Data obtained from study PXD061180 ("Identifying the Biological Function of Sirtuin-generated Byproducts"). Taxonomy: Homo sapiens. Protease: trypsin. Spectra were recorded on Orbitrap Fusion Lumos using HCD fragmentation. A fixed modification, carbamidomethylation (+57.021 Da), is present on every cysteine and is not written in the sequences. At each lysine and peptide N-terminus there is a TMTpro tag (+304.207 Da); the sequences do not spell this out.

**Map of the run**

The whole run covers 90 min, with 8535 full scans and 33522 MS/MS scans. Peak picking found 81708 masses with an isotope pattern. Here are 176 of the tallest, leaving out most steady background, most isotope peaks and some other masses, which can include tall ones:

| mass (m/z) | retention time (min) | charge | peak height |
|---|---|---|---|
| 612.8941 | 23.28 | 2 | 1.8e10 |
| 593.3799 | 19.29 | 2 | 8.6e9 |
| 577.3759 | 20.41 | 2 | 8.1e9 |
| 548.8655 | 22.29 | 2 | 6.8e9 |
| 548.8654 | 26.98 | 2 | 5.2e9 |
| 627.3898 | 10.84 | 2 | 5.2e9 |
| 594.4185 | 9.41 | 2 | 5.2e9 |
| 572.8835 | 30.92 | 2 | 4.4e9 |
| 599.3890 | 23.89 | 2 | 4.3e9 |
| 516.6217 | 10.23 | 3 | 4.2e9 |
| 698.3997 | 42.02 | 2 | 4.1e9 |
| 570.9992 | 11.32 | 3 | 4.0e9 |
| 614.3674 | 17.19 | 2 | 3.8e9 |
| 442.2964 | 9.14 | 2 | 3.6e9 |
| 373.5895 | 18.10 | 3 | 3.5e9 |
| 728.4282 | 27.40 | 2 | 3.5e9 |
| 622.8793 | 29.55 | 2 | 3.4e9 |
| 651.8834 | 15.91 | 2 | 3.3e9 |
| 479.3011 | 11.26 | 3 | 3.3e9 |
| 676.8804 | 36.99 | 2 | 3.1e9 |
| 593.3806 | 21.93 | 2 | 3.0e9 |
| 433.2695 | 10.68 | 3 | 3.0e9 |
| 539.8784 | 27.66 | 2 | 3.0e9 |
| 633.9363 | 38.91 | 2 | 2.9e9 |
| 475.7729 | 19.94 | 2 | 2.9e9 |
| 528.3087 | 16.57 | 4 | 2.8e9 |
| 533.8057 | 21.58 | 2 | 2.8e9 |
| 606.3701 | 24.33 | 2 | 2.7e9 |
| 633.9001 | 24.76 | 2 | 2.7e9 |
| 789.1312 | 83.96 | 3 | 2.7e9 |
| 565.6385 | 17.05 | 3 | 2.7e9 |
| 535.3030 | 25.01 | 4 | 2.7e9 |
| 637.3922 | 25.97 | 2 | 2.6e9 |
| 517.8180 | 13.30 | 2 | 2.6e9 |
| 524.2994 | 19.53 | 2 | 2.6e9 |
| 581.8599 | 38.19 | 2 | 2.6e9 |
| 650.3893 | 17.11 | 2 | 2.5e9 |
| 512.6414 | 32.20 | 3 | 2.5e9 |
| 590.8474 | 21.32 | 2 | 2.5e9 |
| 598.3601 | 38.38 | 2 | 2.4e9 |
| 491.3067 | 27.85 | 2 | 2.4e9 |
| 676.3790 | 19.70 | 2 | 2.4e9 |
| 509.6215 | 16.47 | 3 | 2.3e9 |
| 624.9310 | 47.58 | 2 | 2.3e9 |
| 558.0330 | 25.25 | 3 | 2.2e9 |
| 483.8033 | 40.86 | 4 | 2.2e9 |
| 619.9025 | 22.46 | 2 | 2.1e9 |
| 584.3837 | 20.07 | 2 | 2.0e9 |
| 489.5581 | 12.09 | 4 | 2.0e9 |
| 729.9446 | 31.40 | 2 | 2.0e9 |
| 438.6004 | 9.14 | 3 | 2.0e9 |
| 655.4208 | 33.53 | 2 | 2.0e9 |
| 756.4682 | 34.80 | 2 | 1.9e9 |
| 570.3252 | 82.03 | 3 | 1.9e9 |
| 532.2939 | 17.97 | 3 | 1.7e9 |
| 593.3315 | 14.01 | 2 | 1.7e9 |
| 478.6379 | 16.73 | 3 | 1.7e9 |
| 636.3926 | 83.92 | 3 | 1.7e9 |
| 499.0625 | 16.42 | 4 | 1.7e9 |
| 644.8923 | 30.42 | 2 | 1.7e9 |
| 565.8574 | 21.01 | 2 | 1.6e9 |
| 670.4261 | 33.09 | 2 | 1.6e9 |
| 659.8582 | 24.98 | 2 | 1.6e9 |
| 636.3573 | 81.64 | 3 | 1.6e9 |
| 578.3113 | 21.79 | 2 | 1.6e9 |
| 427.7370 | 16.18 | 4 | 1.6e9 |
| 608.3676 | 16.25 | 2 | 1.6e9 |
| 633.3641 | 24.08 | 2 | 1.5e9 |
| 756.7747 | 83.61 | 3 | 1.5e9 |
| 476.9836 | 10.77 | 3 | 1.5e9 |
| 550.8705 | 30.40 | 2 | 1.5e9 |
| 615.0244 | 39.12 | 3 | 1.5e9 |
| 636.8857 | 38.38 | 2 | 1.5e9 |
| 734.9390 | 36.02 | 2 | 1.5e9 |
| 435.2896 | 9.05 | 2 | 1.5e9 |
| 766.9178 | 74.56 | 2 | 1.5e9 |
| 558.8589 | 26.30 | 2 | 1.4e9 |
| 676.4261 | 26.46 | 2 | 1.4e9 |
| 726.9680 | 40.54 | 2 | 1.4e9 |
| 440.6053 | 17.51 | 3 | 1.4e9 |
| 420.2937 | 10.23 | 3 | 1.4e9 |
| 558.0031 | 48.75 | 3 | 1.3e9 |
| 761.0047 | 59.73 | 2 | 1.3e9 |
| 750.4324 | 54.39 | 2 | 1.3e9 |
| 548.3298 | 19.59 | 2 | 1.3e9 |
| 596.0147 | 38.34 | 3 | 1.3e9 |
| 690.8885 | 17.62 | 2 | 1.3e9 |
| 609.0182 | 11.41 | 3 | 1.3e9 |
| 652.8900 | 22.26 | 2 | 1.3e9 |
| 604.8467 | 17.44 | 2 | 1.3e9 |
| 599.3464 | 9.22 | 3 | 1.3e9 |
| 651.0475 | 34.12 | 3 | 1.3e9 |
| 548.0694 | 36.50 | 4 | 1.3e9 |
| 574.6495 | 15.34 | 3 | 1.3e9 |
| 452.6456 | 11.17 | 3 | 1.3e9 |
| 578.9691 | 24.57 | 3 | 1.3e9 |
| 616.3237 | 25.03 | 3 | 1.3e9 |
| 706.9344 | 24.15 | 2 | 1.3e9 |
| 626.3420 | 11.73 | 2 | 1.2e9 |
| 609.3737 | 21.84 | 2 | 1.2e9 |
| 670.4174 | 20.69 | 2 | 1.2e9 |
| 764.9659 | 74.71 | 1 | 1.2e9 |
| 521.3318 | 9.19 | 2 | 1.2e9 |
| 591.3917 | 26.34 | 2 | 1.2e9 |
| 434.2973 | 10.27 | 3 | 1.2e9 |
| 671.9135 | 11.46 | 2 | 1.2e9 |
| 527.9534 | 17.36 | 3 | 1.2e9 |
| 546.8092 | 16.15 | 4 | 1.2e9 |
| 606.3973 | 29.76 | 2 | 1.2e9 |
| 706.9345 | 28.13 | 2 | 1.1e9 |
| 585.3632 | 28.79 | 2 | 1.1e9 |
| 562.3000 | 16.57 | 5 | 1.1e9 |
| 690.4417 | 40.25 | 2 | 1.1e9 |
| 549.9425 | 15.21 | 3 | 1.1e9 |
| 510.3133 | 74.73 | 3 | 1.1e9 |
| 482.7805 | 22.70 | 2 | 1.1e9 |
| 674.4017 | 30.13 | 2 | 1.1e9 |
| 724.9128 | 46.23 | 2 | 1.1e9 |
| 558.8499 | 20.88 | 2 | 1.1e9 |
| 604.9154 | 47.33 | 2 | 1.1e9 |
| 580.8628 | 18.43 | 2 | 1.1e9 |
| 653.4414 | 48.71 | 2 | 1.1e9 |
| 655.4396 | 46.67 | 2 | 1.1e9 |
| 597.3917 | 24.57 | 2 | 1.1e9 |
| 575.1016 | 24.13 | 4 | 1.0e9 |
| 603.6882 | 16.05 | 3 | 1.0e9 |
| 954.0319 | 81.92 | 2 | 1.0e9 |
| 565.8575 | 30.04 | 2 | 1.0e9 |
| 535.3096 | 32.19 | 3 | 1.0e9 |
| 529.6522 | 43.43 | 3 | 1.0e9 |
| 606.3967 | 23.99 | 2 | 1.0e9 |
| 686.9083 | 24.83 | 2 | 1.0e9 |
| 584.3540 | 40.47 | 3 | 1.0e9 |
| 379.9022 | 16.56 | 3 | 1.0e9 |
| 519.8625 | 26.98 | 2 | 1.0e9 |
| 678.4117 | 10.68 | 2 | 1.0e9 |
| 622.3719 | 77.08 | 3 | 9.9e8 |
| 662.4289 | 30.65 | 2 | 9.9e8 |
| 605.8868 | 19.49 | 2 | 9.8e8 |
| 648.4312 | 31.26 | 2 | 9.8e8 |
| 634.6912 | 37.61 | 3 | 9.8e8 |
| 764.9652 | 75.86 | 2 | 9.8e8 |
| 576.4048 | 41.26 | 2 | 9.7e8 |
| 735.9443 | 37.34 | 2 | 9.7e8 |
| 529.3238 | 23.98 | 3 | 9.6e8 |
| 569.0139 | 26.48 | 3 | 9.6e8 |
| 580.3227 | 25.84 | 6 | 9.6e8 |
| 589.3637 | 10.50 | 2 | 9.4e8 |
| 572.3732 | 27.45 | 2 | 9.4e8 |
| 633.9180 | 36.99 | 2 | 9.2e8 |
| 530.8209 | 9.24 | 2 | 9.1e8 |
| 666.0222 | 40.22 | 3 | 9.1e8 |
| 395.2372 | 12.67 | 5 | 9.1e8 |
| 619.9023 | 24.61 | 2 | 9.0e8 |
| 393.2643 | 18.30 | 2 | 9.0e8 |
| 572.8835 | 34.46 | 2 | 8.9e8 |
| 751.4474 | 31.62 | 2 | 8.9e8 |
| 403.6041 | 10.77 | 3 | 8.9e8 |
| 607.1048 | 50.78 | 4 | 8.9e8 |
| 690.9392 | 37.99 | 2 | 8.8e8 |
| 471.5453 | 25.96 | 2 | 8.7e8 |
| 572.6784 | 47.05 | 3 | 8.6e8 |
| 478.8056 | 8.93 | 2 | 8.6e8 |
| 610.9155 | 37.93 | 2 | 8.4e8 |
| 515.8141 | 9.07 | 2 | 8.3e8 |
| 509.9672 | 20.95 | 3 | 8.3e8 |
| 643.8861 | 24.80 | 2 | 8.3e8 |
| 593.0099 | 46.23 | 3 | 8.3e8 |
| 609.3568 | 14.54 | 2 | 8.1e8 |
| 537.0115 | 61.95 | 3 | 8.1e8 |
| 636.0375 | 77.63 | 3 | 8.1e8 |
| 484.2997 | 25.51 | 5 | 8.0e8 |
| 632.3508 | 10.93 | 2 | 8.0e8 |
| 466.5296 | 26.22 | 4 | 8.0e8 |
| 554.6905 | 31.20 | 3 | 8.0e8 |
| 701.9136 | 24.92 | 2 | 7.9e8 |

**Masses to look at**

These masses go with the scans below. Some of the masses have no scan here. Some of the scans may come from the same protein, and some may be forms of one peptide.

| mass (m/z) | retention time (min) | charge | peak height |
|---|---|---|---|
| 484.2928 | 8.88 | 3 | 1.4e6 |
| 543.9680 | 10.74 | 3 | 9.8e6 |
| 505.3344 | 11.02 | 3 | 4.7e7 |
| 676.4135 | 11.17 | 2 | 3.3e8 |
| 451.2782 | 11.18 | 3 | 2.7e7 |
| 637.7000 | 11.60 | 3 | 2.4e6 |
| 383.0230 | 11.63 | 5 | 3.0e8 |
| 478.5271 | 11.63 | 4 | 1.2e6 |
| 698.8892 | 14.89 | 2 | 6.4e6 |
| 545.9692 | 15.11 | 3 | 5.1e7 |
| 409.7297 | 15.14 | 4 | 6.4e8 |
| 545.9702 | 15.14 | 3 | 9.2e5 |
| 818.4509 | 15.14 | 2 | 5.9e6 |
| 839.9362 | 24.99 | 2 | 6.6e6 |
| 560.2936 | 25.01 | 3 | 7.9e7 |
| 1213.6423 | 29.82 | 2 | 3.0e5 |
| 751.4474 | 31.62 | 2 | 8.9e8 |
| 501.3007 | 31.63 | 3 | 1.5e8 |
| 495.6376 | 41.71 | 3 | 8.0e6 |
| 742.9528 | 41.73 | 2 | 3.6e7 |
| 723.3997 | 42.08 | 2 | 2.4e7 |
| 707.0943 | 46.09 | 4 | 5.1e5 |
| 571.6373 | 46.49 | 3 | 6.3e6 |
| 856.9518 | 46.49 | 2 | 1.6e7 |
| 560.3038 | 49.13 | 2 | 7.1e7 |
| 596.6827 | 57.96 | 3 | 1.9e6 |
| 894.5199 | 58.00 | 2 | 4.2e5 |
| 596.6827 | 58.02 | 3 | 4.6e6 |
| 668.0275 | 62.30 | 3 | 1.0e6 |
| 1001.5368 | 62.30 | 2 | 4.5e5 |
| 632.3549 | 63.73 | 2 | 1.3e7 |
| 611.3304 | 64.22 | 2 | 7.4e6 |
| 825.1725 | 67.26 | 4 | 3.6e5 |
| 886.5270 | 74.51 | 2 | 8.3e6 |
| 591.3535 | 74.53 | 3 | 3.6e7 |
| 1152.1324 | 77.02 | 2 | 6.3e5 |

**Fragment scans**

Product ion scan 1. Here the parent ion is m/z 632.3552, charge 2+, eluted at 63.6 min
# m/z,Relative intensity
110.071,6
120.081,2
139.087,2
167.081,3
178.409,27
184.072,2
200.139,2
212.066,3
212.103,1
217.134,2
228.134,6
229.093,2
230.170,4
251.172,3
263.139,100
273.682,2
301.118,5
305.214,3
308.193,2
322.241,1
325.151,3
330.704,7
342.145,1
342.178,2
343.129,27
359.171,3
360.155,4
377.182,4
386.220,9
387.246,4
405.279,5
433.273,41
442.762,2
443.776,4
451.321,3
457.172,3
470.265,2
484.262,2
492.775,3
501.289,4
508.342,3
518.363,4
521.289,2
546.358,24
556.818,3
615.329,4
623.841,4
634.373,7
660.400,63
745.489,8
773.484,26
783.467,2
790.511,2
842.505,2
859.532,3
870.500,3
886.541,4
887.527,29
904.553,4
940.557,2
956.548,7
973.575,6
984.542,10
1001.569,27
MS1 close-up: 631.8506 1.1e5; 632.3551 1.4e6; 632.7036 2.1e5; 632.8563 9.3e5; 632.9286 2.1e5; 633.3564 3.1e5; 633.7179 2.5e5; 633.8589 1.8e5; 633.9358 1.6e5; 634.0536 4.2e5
Fragment matches:
immonium F	120.081
internal IN-CO	200.139
internal NP	212.103
internal IN	228.134
internal NN	229.093
y2	263.139
cleaved tag	305.214
internal NIN	342.178
y3-H2O	359.171
y3-NH3	360.155
y3	377.182
a1	405.279
b1	433.273
a2	518.363
b2	546.358
p-NH3(2+)	623.841
b3	660.400
a4	745.489
b4	773.484
a5	859.532
b5-NH3	870.500
b5	887.527
a6	973.575
b6-NH3	984.542
b6	1001.569
Peptide: QININNPF (99%)

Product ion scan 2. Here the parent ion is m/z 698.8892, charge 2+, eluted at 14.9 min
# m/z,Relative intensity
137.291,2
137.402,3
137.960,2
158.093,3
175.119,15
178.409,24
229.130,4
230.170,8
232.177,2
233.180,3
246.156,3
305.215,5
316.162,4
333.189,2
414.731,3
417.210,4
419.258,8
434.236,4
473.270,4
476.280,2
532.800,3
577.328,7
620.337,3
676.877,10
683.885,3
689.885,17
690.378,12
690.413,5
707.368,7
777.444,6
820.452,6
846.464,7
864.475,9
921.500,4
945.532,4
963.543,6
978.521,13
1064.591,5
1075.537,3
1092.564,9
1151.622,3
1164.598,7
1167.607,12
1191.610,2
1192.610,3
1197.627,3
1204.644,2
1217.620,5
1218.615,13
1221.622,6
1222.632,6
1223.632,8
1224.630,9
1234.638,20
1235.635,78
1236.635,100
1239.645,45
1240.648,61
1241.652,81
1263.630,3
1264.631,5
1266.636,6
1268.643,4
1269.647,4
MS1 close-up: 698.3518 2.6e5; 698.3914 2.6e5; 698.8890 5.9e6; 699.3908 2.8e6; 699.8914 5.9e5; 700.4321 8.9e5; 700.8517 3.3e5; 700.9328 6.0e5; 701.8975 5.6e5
Fragment matches:
y1-NH3	158.093
y1	175.119
y2-NH3	229.130
y2	246.156
cleaved tag	305.215
y3-NH3	316.162
y3	333.189
y4-NH3	417.210
b1	419.258
y4	434.236
b2	476.280
b3	577.328
y6	620.337
p-H2O(2+)	689.885
p-NH3(2+)	690.378
b4	690.413
y7	707.368
b5	777.444
y8	820.452
b6-H2O	846.464
b6	864.475
y9	921.500
b7-H2O	945.532
b7	963.543
y10	978.521
b8	1064.591
b9	1151.622
b10-H2O	1204.644
Peptide: NGTLSSVTSAR (99%)

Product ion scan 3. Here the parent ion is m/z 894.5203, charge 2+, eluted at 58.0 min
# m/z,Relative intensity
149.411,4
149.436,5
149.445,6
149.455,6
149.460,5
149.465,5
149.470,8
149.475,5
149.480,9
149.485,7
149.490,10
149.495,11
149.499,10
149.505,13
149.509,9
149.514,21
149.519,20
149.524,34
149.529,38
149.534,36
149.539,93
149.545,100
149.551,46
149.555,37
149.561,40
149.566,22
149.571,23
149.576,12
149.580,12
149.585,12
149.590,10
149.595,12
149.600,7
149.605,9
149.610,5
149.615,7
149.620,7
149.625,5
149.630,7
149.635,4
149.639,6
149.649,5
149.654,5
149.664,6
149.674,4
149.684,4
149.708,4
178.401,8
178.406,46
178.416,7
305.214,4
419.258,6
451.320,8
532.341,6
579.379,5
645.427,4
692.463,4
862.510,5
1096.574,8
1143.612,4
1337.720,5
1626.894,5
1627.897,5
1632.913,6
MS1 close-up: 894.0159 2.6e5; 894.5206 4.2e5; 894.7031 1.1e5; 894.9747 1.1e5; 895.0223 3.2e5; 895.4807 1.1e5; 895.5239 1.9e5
Fragment matches:
cleaved tag	305.214
b1	419.258
y1	451.320
b2	532.341
y2	579.379
b3	645.427
y3	692.463
b6	1096.574
y6	1143.612
b8	1337.720
Peptide: NLLCYQLQK (70%)

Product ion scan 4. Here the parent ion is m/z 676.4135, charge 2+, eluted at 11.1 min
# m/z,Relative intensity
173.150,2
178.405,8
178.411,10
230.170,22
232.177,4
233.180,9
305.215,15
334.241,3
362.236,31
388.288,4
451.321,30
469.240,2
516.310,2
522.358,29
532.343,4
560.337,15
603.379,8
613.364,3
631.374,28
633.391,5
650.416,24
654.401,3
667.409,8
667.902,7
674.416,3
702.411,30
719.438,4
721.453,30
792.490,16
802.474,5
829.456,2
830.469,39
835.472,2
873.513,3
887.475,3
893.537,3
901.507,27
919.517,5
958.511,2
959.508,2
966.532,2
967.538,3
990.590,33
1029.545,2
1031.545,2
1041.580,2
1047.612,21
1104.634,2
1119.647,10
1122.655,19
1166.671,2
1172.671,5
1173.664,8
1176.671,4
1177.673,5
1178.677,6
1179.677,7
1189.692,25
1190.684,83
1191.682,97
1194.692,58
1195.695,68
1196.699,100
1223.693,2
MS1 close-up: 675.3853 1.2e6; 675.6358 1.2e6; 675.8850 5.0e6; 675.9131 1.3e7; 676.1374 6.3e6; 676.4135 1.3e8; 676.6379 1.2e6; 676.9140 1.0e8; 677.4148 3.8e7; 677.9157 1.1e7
Fragment matches:
cleaved tag	305.215
a1	334.241
b1	362.236
y1	451.321
internal PTAAQ	469.240
y2	522.358
a3	532.343
b3	560.337
a4	603.379
b4-H2O	613.364
b4	631.374
y3-NH3	633.391
y3	650.416
p-H2O(2+)	667.409
p-NH3(2+)	667.902
a5	674.416
b5	702.411
y4	721.453
y5	792.490
a6	802.474
b6	830.469
a7	873.513
y6	893.537
b7	901.507
y7	990.590
Peptide: GPTAAQAK (99%)

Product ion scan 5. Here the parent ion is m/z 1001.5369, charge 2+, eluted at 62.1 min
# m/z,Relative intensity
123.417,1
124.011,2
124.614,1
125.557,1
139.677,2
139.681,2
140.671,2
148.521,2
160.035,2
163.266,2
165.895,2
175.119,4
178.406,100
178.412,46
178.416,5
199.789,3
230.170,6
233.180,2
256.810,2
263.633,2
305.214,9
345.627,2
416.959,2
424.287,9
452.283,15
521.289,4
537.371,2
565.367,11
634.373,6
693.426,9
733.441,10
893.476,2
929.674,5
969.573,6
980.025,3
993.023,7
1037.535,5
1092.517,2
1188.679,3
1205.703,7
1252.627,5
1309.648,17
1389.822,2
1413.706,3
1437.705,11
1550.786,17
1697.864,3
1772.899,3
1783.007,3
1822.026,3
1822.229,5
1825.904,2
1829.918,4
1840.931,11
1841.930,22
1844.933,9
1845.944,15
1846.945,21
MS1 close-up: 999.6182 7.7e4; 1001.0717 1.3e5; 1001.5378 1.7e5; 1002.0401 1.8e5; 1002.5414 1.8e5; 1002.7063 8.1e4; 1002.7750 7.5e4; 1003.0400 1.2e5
Fragment matches:
y1	175.119
cleaved tag	305.214
a1	424.287
b1	452.283
a2	537.371
b2	565.367
b3	693.426
y8	893.476
p-NH3(2+)	993.023
y10	1037.535
y13	1252.627
y14	1309.648
y15	1437.705
y16	1550.786
Peptide: FLQGGGTGSTGFVSNLR (90%)

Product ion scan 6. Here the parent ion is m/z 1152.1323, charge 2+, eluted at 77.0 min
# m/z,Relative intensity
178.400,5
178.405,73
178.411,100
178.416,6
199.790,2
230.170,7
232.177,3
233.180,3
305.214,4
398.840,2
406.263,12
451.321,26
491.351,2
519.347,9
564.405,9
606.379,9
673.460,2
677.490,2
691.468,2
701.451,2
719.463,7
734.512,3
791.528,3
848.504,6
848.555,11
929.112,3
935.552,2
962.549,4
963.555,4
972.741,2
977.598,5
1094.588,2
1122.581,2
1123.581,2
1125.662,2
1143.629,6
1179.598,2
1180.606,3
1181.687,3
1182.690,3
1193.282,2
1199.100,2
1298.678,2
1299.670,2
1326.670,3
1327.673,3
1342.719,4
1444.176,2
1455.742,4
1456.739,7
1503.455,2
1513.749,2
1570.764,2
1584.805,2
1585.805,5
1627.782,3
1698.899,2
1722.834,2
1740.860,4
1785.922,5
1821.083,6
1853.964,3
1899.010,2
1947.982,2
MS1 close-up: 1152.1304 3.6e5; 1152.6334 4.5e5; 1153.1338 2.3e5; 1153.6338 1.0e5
Fragment matches:
cleaved tag	305.214
b1	406.263
y1	451.321
a2	491.351
b2	519.347
y2	564.405
b3	606.379
y3	677.490
a4	691.468
b4-H2O	701.451
b4	719.463
y4	734.512
y5	791.528
b5	848.504
y6	848.555
b6	962.549
b6 isotope	963.555
y7	977.598
a7	1094.588
b7	1122.581
b7 isotope	1123.581
p-NH3(2+)	1143.629
b8	1179.598
b8 isotope	1180.606
y9	1181.687
y9 isotope	1182.690
a9	1298.678
b9	1326.670
b9 isotope	1327.673
y12	1584.805
b14-NH3	1722.834
Peptide: TISLENCGFEGGGLLK (99%)

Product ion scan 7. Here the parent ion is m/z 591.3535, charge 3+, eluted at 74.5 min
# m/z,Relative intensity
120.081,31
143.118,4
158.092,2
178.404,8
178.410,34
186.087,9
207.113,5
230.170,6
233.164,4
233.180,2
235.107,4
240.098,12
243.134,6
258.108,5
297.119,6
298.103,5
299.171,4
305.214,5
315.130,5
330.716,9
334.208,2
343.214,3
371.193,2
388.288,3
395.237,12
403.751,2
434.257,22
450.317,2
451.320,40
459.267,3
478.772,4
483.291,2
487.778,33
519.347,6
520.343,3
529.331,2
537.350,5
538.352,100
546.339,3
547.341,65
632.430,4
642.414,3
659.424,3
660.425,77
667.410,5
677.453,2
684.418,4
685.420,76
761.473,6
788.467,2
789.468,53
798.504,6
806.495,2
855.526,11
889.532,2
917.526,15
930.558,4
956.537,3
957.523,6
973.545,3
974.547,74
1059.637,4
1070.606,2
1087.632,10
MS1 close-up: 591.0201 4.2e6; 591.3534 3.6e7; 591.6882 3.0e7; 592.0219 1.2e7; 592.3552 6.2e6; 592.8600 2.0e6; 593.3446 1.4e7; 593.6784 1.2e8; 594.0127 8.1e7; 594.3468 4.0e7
Fragment matches:
immonium F	120.081
internal QG-CO	158.092
internal QG	186.087
internal FS-CO	207.113
internal FS	235.107
internal EQ-H2O	240.098
internal LE	243.134
internal EQ	258.108
internal EQG-H2O	297.119
internal QGL	299.171
cleaved tag	305.214
internal EQG	315.130
y3-H2O(2+)	334.208
y3(2+)	343.214
internal LEQ	371.193
b1	434.257
y1	451.320
y6-H2O(2+)	483.291
a2	519.347
y2-H2O	520.343
b2-H2O	529.331
y2	538.352
b2	547.341
a3	632.430
b3-H2O	642.414
b3	660.425
y3-H2O	667.410
y3	685.420
a4	761.473
b4	789.468
y4	798.504
y5	855.526
a5	889.532
b5	917.526
b6-H2O	956.537
b6-NH3	957.523
b6	974.547
a7	1059.637
b7-NH3	1070.606
b7	1087.632
Peptide: EILEQGLFSK (99%)

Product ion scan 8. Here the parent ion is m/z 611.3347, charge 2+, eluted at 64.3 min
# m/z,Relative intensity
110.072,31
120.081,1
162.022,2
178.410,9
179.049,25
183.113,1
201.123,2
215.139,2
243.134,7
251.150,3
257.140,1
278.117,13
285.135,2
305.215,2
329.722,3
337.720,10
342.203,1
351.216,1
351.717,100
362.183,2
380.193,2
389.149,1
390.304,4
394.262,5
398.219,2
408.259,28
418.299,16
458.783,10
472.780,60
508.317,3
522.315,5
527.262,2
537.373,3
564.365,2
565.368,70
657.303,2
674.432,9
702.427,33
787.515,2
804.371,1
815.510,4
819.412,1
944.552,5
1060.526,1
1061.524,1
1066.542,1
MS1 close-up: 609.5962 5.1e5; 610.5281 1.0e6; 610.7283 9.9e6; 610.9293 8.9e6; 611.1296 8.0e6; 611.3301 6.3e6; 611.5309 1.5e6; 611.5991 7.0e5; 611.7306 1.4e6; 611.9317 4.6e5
Fragment matches:
immonium H	110.072
immonium F	120.081
y1	179.049
internal LE-CO	215.139
internal LE	243.134
internal HL	251.150
internal FH-CO	257.140
y2	278.117
internal FH	285.135
cleaved tag	305.215
internal LEV	342.203
internal HLE-H2O	362.183
internal HLE	380.193
y3-H2O	389.149
a1	390.304
internal FHL	398.219
b4(2+)	408.259
b1	418.299
b5(2+)	472.780
b6(2+)	522.315
internal FHLE	527.262
a2	537.373
b2	565.368
y5	657.303
a3	674.432
b3	702.427
a4	787.515
y6	804.371
b4	815.510
b5	944.552
Peptide: IFHLEVC (98%)

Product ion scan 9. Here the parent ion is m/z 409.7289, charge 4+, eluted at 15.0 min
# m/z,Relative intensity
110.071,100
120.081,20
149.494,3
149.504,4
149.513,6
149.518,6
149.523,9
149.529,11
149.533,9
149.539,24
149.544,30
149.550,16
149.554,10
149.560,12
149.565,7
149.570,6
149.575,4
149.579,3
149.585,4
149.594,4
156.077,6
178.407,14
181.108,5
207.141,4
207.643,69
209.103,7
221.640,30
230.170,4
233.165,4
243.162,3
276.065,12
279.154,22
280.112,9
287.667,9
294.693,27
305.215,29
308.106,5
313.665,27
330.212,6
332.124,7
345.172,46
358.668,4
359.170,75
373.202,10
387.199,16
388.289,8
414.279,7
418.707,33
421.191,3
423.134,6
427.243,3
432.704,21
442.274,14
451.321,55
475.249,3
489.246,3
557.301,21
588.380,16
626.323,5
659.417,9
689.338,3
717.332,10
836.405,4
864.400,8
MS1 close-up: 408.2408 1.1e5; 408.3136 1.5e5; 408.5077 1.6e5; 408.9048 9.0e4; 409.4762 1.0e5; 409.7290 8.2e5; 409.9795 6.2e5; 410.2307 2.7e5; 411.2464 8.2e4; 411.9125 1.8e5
Fragment matches:
immonium H	110.071
immonium F	120.081
internal AH-CO	181.108
internal AH	209.103
b1(2+)	221.640
internal N(+0.98)C	276.065
b2(2+)	279.154
internal CF-CO	280.112
y2(2+)	294.693
cleaved tag	305.215
internal CF	308.106
y3(2+)	330.212
b3(2+)	359.170
a1	414.279
internal CFL	421.191
internal N(+0.98)CF	423.134
b4(2+)	432.704
b1	442.274
y1	451.321
b5(2+)	489.246
b2	557.301
y2	588.380
y3	659.417
a3	689.338
b3	717.332
a4	836.405
b4	864.400
Peptide: HN(+0.98)CFLAHK (99%)

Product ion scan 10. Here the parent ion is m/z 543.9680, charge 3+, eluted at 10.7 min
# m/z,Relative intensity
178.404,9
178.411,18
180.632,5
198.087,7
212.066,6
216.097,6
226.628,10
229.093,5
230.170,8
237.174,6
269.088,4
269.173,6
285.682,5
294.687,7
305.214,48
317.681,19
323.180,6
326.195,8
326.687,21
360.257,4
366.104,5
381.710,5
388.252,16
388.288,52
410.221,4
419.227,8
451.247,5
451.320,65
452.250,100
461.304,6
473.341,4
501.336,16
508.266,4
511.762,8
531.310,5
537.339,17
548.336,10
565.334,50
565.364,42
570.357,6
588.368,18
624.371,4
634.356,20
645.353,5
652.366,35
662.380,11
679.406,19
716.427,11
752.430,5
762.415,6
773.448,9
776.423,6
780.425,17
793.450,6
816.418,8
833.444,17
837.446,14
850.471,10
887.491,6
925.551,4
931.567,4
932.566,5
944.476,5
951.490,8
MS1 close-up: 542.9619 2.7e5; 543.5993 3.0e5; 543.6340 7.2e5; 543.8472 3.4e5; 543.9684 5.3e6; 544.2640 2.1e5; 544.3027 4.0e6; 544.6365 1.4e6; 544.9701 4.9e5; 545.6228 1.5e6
Fragment matches:
internal SQ-H2O	198.087
internal SQ	216.097
internal NN	229.093
cleaved tag	305.214
y1	451.320
b1	452.250
b2-CH4SO	501.336
a2	537.339
y2-NH3	548.336
b2	565.334
y2	565.364
b3-CH4SO	588.368
a3	624.371
b3-H2O	634.356
b3	652.366
y3-NH3	662.380
y3	679.406
b4-CH4SO	716.427
a4	752.430
b4-H2O	762.415
b5-CH4SO	773.448
y4-NH3	776.423
b4	780.425
y4	793.450
y5-NH3	833.444
b5	837.446
y5	850.471
b6-CH4SO	887.491
b6	951.490
Peptide: M(+15.99)ISQGNNNK (99%)

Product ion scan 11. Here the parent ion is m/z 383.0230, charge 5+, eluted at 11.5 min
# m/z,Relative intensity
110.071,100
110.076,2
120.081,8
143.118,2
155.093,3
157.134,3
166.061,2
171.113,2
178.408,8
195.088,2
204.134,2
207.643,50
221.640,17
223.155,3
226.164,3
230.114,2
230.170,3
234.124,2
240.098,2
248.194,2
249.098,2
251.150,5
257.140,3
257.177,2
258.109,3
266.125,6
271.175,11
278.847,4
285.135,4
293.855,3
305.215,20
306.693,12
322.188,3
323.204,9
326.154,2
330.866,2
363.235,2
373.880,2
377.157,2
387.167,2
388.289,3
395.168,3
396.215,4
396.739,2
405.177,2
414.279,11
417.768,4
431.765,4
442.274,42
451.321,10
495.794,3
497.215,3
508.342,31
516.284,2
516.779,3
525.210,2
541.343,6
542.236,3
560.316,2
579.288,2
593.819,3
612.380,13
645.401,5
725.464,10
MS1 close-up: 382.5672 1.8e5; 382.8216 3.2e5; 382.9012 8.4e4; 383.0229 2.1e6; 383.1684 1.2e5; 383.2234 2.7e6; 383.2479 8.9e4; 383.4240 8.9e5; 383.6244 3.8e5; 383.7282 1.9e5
Fragment matches:
immonium H	110.071
immonium F	120.081
internal VA-CO	143.118
internal VA	171.113
internal HG	195.088
b1(2+)	221.640
internal LH-CO	223.155
y1(2+)	226.164
internal QE-CO	230.114
internal QE-H2O	240.098
internal LH	251.150
internal FH-CO	257.140
internal QE	258.109
internal HQ	266.125
b2(2+)	271.175
internal FH	285.135
cleaved tag	305.215
b3(2+)	306.693
internal ALH	322.188
y3(2+)	323.204
b6(3+)	330.866
b4(2+)	363.235
b7(3+)	373.880
internal HQE-H2O	377.157
internal QEF-H2O	387.167
internal HQE	395.168
y7(3+)	396.215
y4(2+)	396.739
internal QEF	405.177
a1	414.279
b5(2+)	431.765
b1	442.274
y1	451.321
b6(2+)	495.794
y2	508.342
y6-H2O(2+)	516.284
y6-NH3(2+)	516.779
b2	541.343
internal HQEF	542.236
b7(2+)	560.316
y7(2+)	593.819
b3	612.380
y3	645.401
b4	725.464
Peptide: HVALHQEFHGK (99%)

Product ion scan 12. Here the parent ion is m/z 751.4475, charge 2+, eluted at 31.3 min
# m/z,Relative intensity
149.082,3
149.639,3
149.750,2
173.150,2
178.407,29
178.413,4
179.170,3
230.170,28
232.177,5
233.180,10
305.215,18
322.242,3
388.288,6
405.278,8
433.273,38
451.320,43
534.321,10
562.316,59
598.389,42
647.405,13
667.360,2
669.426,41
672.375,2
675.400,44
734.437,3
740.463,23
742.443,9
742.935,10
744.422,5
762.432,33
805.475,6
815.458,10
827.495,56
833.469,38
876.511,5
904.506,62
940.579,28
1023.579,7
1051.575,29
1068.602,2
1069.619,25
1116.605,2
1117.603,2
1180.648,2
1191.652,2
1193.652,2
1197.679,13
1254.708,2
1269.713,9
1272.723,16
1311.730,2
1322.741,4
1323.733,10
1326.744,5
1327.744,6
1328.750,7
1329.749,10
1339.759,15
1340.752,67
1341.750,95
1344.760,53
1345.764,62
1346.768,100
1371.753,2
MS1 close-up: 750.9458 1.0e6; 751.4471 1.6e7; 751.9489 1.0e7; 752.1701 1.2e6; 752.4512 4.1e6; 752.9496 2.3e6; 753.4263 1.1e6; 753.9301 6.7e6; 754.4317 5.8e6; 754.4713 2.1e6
Fragment matches:
cleaved tag	305.215
a1	405.278
b1	433.273
y1	451.320
a2	534.321
b2	562.316
y2	598.389
a3	647.405
y3	669.426
b3	675.400
a4	734.437
y4	740.463
p-H2O(2+)	742.443
p-NH3(2+)	742.935
b4-H2O	744.422
b4	762.432
a5	805.475
b5-H2O	815.458
y5	827.495
b5	833.469
a6	876.511
b6	904.506
y6	940.579
a7	1023.579
b7	1051.575
y7	1069.619
Peptide: QEISAAFK (99%)

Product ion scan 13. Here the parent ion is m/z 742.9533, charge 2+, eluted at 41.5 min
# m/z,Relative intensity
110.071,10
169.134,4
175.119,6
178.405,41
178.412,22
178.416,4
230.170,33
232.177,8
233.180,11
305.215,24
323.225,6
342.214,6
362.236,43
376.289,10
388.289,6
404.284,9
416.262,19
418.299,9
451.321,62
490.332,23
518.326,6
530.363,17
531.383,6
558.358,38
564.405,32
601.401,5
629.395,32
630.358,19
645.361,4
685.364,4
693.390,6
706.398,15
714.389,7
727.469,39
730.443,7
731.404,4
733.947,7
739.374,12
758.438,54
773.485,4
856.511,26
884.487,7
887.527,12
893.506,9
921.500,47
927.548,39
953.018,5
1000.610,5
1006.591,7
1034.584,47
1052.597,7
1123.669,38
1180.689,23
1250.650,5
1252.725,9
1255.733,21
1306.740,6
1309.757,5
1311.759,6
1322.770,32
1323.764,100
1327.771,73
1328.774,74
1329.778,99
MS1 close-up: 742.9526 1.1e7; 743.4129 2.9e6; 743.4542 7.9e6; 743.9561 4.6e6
Fragment matches:
cleaved tag	305.215
b1	362.236
y1	451.321
a3	530.363
b3	558.358
y2	564.405
a4	601.401
b4	629.395
y3	727.469
a5	730.443
p-H2O(2+)	733.947
b5	758.438
y4	856.511
a6	893.506
b6	921.500
y5	927.548
a7	1006.591
b7	1034.584
y7	1123.669
Peptide: GPVAEYLK (99%)

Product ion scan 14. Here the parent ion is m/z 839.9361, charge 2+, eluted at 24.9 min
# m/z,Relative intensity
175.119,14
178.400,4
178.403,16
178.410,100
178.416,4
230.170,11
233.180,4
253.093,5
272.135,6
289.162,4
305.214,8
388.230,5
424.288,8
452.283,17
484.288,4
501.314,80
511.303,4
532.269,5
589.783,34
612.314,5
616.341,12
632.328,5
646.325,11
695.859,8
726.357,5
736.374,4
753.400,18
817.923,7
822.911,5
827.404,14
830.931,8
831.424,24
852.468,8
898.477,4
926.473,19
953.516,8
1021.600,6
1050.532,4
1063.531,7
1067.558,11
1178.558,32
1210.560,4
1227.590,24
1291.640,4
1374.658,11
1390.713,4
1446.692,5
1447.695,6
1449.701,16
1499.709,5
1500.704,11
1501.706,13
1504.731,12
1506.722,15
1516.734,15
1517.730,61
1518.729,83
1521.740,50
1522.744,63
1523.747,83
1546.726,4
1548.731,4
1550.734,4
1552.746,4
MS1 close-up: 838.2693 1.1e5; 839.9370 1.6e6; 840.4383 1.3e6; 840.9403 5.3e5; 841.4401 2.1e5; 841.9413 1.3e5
Fragment matches:
y1	175.119
y2-NH3	272.135
y2	289.162
cleaved tag	305.214
y3	388.230
a1	424.288
b1	452.283
y4-NH3	484.288
y4	501.314
b6(2+)	532.269
b7(2+)	589.783
b2	612.314
y5	616.341
b8(2+)	646.325
b9(2+)	695.859
b3	726.357
y6-NH3	736.374
y6	753.400
b4	827.404
p-H2O(2+)	830.931
p-NH3(2+)	831.424
y7	852.468
a5	898.477
b5	926.473
y8	953.516
y9-NH3	1050.532
b6	1063.531
y9	1067.558
b7	1178.558
y10-NH3	1210.560
y10	1227.590
b8	1291.640
b9	1390.713
Peptide: FCNTVHDIVNR (99%)

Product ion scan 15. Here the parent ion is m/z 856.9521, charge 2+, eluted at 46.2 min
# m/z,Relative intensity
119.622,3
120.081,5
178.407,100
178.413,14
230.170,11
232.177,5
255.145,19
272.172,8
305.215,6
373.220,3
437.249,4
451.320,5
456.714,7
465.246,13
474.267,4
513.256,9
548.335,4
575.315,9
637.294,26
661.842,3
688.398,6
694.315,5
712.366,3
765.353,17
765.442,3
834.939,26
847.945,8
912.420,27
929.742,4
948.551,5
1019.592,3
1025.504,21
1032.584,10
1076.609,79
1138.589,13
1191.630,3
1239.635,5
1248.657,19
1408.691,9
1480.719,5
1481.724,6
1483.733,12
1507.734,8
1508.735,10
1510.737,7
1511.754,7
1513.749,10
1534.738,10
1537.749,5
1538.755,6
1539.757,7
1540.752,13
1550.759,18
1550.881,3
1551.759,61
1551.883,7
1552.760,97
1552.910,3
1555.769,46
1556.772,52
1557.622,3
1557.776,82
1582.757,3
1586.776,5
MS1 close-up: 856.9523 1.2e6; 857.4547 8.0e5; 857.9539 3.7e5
Fragment matches:
immonium F	120.081
y2-NH3	255.145
y2	272.172
cleaved tag	305.215
y3	373.220
a1	437.249
b1	465.246
y4	474.267
y5	575.315
b3	637.294
y6	688.398
b4	694.315
b5	765.353
p-H2O(2+)	847.945
b6	912.420
y8	948.551
y9	1019.592
b7	1025.504
y10	1076.609
b8	1138.589
y11	1191.630
b9	1239.635
y12	1248.657
Peptide: CGDGAFLLTTTPR (99%)

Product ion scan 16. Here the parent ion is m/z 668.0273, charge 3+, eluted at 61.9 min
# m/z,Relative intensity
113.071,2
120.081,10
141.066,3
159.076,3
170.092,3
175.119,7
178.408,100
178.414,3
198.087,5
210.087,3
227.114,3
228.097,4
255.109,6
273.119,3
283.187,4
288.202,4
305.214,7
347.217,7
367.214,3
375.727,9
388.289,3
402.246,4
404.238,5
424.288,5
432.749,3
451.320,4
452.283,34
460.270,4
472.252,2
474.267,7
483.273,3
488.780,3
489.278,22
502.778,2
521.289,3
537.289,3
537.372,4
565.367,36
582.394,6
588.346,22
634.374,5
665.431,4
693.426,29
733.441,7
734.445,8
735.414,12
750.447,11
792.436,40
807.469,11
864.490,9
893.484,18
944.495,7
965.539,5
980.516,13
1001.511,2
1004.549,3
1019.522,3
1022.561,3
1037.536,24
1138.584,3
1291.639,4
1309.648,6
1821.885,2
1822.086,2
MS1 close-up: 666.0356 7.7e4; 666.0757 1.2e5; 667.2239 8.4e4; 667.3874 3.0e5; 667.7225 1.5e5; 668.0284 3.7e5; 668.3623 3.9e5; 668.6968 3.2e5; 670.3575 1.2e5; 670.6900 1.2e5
Same neutral mass as scan 5, at another charge and at about the same time. Shared peaks include that scan's b1, b2, b3, y1, y8, y10 and y14.
Fragment matches:
immonium F	120.081
internal GT-H2O	141.066
internal GT	159.076
y1	175.119
internal GGGT	273.119
y2	288.202
cleaved tag	305.214
y3	402.246
a1	424.288
b1	452.283
y4-NH3	472.252
y4	489.278
a2	537.372
b2	565.367
y5	588.346
a3	665.431
b3	693.426
y6	735.414
b4	750.447
y7	792.436
b5	807.469
b6	864.490
y8	893.484
b7	965.539
y9	980.516
b8-H2O	1004.549
y10-H2O	1019.522
b8	1022.561
y10	1037.536
y11	1138.584
y14-H2O	1291.639
y14	1309.648
Peptide: FLQGGGTGSTGFVSNLR (99%)

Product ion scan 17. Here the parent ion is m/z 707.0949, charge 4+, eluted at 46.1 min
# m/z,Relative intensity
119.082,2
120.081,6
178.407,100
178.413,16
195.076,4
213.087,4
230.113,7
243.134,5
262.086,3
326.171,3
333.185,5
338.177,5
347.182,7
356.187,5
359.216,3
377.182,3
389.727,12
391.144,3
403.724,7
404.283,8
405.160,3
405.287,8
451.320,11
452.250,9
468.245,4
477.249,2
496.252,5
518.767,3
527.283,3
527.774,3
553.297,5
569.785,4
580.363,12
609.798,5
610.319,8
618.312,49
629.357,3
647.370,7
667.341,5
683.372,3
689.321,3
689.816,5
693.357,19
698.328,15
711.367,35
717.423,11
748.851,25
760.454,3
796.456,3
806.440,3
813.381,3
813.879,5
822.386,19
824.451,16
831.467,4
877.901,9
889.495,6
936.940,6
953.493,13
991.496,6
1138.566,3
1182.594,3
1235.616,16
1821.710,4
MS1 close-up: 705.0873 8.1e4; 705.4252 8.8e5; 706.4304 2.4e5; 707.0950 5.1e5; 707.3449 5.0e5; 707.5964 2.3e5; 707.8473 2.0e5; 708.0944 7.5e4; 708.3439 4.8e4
Fragment matches:
immonium F	120.081
internal TQ	230.113
internal LE	243.134
internal TC	262.086
y3(2+)	359.216
internal TQF	377.182
internal CPF	405.160
y1	451.320
b1	452.250
y5(2+)	496.252
b2	553.297
y6(2+)	569.785
y2	580.363
y7-NH3(2+)	609.798
b3	610.319
y7(2+)	618.312
b4-CH4SO	647.370
a4	683.372
y8-H2O(2+)	689.321
y8-NH3(2+)	689.816
b4-H2O	693.357
y8(2+)	698.328
b4	711.367
y3	717.423
y9(2+)	748.851
b5-CH4SO	760.454
a5	796.456
b5-H2O	806.440
y10-H2O(2+)	813.381
y10-NH3(2+)	813.879
y10(2+)	822.386
b5	824.451
y4	831.467
y11-NH3(2+)	877.901
b6-CH4SO	889.495
y12(2+)	936.940
b6	953.493
y5	991.496
y6	1138.566
b8	1182.594
y7	1235.616
Peptide: M(+15.99)TGTLETQFTCPFCNHEK (99%)

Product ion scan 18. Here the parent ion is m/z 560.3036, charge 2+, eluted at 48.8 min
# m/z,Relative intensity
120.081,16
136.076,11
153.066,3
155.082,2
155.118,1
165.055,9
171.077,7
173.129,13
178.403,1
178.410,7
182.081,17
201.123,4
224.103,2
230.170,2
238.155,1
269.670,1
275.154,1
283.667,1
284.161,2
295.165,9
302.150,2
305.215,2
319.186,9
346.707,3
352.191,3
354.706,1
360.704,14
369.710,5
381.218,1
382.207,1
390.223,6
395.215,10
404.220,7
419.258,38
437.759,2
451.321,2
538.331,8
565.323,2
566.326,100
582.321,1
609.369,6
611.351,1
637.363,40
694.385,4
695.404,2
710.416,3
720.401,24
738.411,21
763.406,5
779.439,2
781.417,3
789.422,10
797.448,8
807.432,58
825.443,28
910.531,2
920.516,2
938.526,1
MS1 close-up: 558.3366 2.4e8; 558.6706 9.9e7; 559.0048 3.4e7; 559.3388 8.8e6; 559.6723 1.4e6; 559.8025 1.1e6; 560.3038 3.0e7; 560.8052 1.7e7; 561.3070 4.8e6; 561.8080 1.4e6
Fragment matches:
immonium F	120.081
immonium Y	136.076
internal SL-CO	173.129
y1	182.081
internal SL	201.123
y2	295.165
cleaved tag	305.215
b1	419.258
a2	538.331
b2	566.326
a3	609.369
b3	637.363
a4	710.416
b4-H2O	720.401
b4	738.411
a5	797.448
b5-H2O	807.432
b5	825.443
a6	910.531
b6-H2O	920.516
b6	938.526
Peptide: NFATSLY (99%)

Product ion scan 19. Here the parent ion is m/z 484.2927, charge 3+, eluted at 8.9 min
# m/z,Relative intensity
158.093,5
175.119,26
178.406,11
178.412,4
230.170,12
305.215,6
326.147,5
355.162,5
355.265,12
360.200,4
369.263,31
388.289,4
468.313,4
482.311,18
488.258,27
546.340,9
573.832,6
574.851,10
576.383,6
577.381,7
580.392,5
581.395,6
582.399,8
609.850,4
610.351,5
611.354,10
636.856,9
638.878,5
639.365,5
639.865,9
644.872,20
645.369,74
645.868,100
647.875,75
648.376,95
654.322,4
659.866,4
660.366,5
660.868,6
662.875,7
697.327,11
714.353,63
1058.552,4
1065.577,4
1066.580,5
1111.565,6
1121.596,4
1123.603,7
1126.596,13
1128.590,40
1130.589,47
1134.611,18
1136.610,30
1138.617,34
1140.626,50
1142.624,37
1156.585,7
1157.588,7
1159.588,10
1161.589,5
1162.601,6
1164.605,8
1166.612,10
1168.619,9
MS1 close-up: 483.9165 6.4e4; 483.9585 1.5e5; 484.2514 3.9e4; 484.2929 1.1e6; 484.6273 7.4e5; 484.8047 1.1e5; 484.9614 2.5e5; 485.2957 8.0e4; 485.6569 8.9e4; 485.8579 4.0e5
Fragment matches:
y1-NH3	158.093
y1	175.119
cleaved tag	305.215
y3	360.200
b1(2+)	369.263
b3(2+)	482.311
y4	488.258
b4(2+)	546.340
b5(2+)	574.851
b6(2+)	638.878
y6-NH3	697.327
y6	714.353
Peptide: KPEQGQR (95%)

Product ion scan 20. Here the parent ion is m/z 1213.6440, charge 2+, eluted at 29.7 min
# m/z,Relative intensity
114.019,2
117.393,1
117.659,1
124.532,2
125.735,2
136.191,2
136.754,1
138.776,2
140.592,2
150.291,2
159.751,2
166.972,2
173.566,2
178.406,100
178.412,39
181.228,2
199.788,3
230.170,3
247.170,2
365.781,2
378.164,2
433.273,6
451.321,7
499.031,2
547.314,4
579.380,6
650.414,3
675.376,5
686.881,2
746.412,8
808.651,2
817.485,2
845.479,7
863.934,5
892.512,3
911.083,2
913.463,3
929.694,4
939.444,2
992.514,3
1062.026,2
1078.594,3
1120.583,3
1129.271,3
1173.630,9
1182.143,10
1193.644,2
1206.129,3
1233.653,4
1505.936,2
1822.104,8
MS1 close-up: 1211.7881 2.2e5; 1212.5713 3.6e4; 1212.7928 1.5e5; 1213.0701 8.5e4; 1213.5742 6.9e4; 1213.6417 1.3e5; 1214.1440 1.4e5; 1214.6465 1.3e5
Fragment matches:
b1	433.273
y1	451.321
b2	547.314
y2	579.380
y3	650.414
b3	675.376
b4	746.412
a5	817.485
b5	845.479
y5	892.512
b6	992.514
y6	1078.594
b7	1120.583
b8	1233.653
Peptide: QNQAVM(+15.99)QLDWNQAQK (99%)

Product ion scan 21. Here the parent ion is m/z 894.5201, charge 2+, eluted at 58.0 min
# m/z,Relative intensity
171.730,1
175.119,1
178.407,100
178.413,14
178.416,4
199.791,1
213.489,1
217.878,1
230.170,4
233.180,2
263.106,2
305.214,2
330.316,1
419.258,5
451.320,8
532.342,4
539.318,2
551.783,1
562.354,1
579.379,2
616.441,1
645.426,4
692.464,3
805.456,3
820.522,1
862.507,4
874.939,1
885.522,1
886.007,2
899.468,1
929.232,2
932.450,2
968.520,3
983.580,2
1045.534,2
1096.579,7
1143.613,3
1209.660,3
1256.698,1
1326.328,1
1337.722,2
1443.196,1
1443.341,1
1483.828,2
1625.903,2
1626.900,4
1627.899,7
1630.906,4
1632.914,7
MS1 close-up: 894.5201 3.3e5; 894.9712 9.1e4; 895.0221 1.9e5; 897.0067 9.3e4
Fragment matches:
cleaved tag	305.214
b1	419.258
y1	451.320
b2	532.342
y2-NH3	562.354
y2	579.379
b3	645.426
y3	692.464
b4	805.456
y4	820.522
p-H2O(2+)	885.522
p-NH3(2+)	886.007
b5	968.520
y5	983.580
b6	1096.579
y6	1143.613
b7	1209.660
y7	1256.698
b8	1337.722
Peptide: NLLCYQLQK (99%)

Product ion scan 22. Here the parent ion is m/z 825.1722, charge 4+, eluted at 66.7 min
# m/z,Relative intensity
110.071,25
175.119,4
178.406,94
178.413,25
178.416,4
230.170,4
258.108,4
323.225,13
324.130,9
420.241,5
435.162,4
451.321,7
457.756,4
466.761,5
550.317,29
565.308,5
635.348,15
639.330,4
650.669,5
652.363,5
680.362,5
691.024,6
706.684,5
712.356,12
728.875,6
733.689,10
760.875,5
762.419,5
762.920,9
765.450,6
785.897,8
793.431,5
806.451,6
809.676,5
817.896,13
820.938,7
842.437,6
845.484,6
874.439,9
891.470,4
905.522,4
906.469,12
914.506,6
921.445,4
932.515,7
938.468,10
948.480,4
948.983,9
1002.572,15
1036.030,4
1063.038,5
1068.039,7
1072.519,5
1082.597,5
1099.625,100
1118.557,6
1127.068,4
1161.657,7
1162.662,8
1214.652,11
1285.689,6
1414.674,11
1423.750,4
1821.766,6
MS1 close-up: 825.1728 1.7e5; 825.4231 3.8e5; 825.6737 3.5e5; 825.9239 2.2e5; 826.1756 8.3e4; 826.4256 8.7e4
Fragment matches:
immonium H	110.071
y1	175.119
internal HAD	324.130
b1	420.241
y9(2+)	550.317
y4	565.308
b8(2+)	639.330
a3	652.363
b3	680.362
b16(3+)	733.689
b10(2+)	760.875
y6	806.451
b11(2+)	817.896
b12(2+)	874.439
y7	905.522
b13(2+)	938.468
y8	1002.572
y9-NH3	1082.597
y9	1099.625
y10	1214.652
y11	1285.689
Peptide: DLM(+15.99)LM(+15.99)SHLQDNIQHADPPVQILYNR (99%)

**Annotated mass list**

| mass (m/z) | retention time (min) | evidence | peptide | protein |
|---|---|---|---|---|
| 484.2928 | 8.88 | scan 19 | KPEQGQR | CPSF3 |
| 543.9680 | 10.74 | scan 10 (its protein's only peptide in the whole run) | M(+15.99)ISQGNNNK | CNOT10 (rests on one peptide) |
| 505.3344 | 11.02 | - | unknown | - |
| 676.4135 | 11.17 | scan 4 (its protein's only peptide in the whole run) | GPTAAQAK | EDF1 (rests on one peptide) |
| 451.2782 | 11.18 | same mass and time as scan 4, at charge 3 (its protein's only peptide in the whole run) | GPTAAQAK | EDF1 (rests on one peptide) |
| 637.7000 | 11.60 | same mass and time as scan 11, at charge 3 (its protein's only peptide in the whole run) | HVALHQEFHGK | FMC1 (rests on one peptide) |
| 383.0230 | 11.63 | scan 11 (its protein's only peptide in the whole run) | HVALHQEFHGK | FMC1 (rests on one peptide) |
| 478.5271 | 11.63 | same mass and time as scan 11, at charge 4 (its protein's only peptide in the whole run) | HVALHQEFHGK | FMC1 (rests on one peptide) |
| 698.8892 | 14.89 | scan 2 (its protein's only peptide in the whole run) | NGTLSSVTSAR | ESAM (rests on one peptide) |
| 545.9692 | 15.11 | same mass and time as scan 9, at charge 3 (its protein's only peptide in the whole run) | HN(+0.98)CFLAHK | AFP (rests on one peptide) |
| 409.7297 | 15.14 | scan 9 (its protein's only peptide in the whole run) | HN(+0.98)CFLAHK | AFP (rests on one peptide) |
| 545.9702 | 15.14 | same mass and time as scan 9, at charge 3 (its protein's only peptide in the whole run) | HN(+0.98)CFLAHK | AFP (rests on one peptide) |
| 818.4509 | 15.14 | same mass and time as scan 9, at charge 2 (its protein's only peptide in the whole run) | HN(+0.98)CFLAHK | AFP (rests on one peptide) |
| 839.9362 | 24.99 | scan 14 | FCNTVHDIVNR | CPSF3 |
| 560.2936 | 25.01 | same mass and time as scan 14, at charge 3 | FCNTVHDIVNR | CPSF3 |
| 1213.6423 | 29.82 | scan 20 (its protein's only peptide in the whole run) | QNQAVM(+15.99)QLDWNQAQK | ADGRE2 (rests on one peptide) |
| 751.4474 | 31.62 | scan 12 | QEISAAFK | ANXA5 |
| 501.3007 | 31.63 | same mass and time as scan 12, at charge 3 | QEISAAFK | ANXA5 |
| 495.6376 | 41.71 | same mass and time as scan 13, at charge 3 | GPVAEYLK | CAP1 |
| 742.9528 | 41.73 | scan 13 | GPVAEYLK | CAP1 |
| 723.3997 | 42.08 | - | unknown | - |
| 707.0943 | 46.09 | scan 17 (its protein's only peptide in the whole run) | M(+15.99)TGTLETQFTCPFCNHEK | ELOF1 (rests on one peptide) |
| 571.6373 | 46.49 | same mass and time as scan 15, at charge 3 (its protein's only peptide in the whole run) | CGDGAFLLTTTPR | PSPC1 (rests on one peptide) |
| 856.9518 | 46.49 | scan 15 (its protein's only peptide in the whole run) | CGDGAFLLTTTPR | PSPC1 (rests on one peptide) |
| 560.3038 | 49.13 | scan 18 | NFATSLY | ANXA5 |
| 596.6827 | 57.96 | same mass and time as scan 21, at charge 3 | NLLCYQLQK | CPSF3 |
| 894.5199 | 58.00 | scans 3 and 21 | NLLCYQLQK | CPSF3 |
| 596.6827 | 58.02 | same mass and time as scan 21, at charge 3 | NLLCYQLQK | CPSF3 |
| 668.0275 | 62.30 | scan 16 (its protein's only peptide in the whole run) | FLQGGGTGSTGFVSNLR | ABCB6 (rests on one peptide) |
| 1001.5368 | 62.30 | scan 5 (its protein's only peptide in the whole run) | FLQGGGTGSTGFVSNLR | ABCB6 (rests on one peptide) |
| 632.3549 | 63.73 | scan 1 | QININNPF | CPSF3 |
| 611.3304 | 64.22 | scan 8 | IFHLEVC | STAM (or a close relative) |
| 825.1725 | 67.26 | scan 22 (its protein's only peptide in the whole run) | DLM(+15.99)LM(+15.99)SHLQDNIQHADPPVQILYNR | EIF3CL (or a close relative) (rests on one peptide) |
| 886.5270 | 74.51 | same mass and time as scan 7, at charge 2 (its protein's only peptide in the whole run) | EILEQGLFSK | HTATIP2 (rests on one peptide) |
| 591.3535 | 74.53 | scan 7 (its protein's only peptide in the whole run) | EILEQGLFSK | HTATIP2 (rests on one peptide) |
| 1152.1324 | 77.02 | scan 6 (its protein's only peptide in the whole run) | TISLENCGFEGGGLLK | PRR14L (rests on one peptide) |

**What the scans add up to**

- Scans 1, 14, 19 and 21: 4 peptides of Cleavage and polyadenylation specificity factor subunit 3 (CPSF3, Q9UKF6). These scans cover residues 222-232, 296-303, 474-480 and 524-532 of its 684 residues. Scan 3 may belong here too.
- Scans 12 and 18: 2 peptides of Annexin A5 (ANXA5, P08758). These scans cover residues 51-58 and 291-297 of its 320 residues.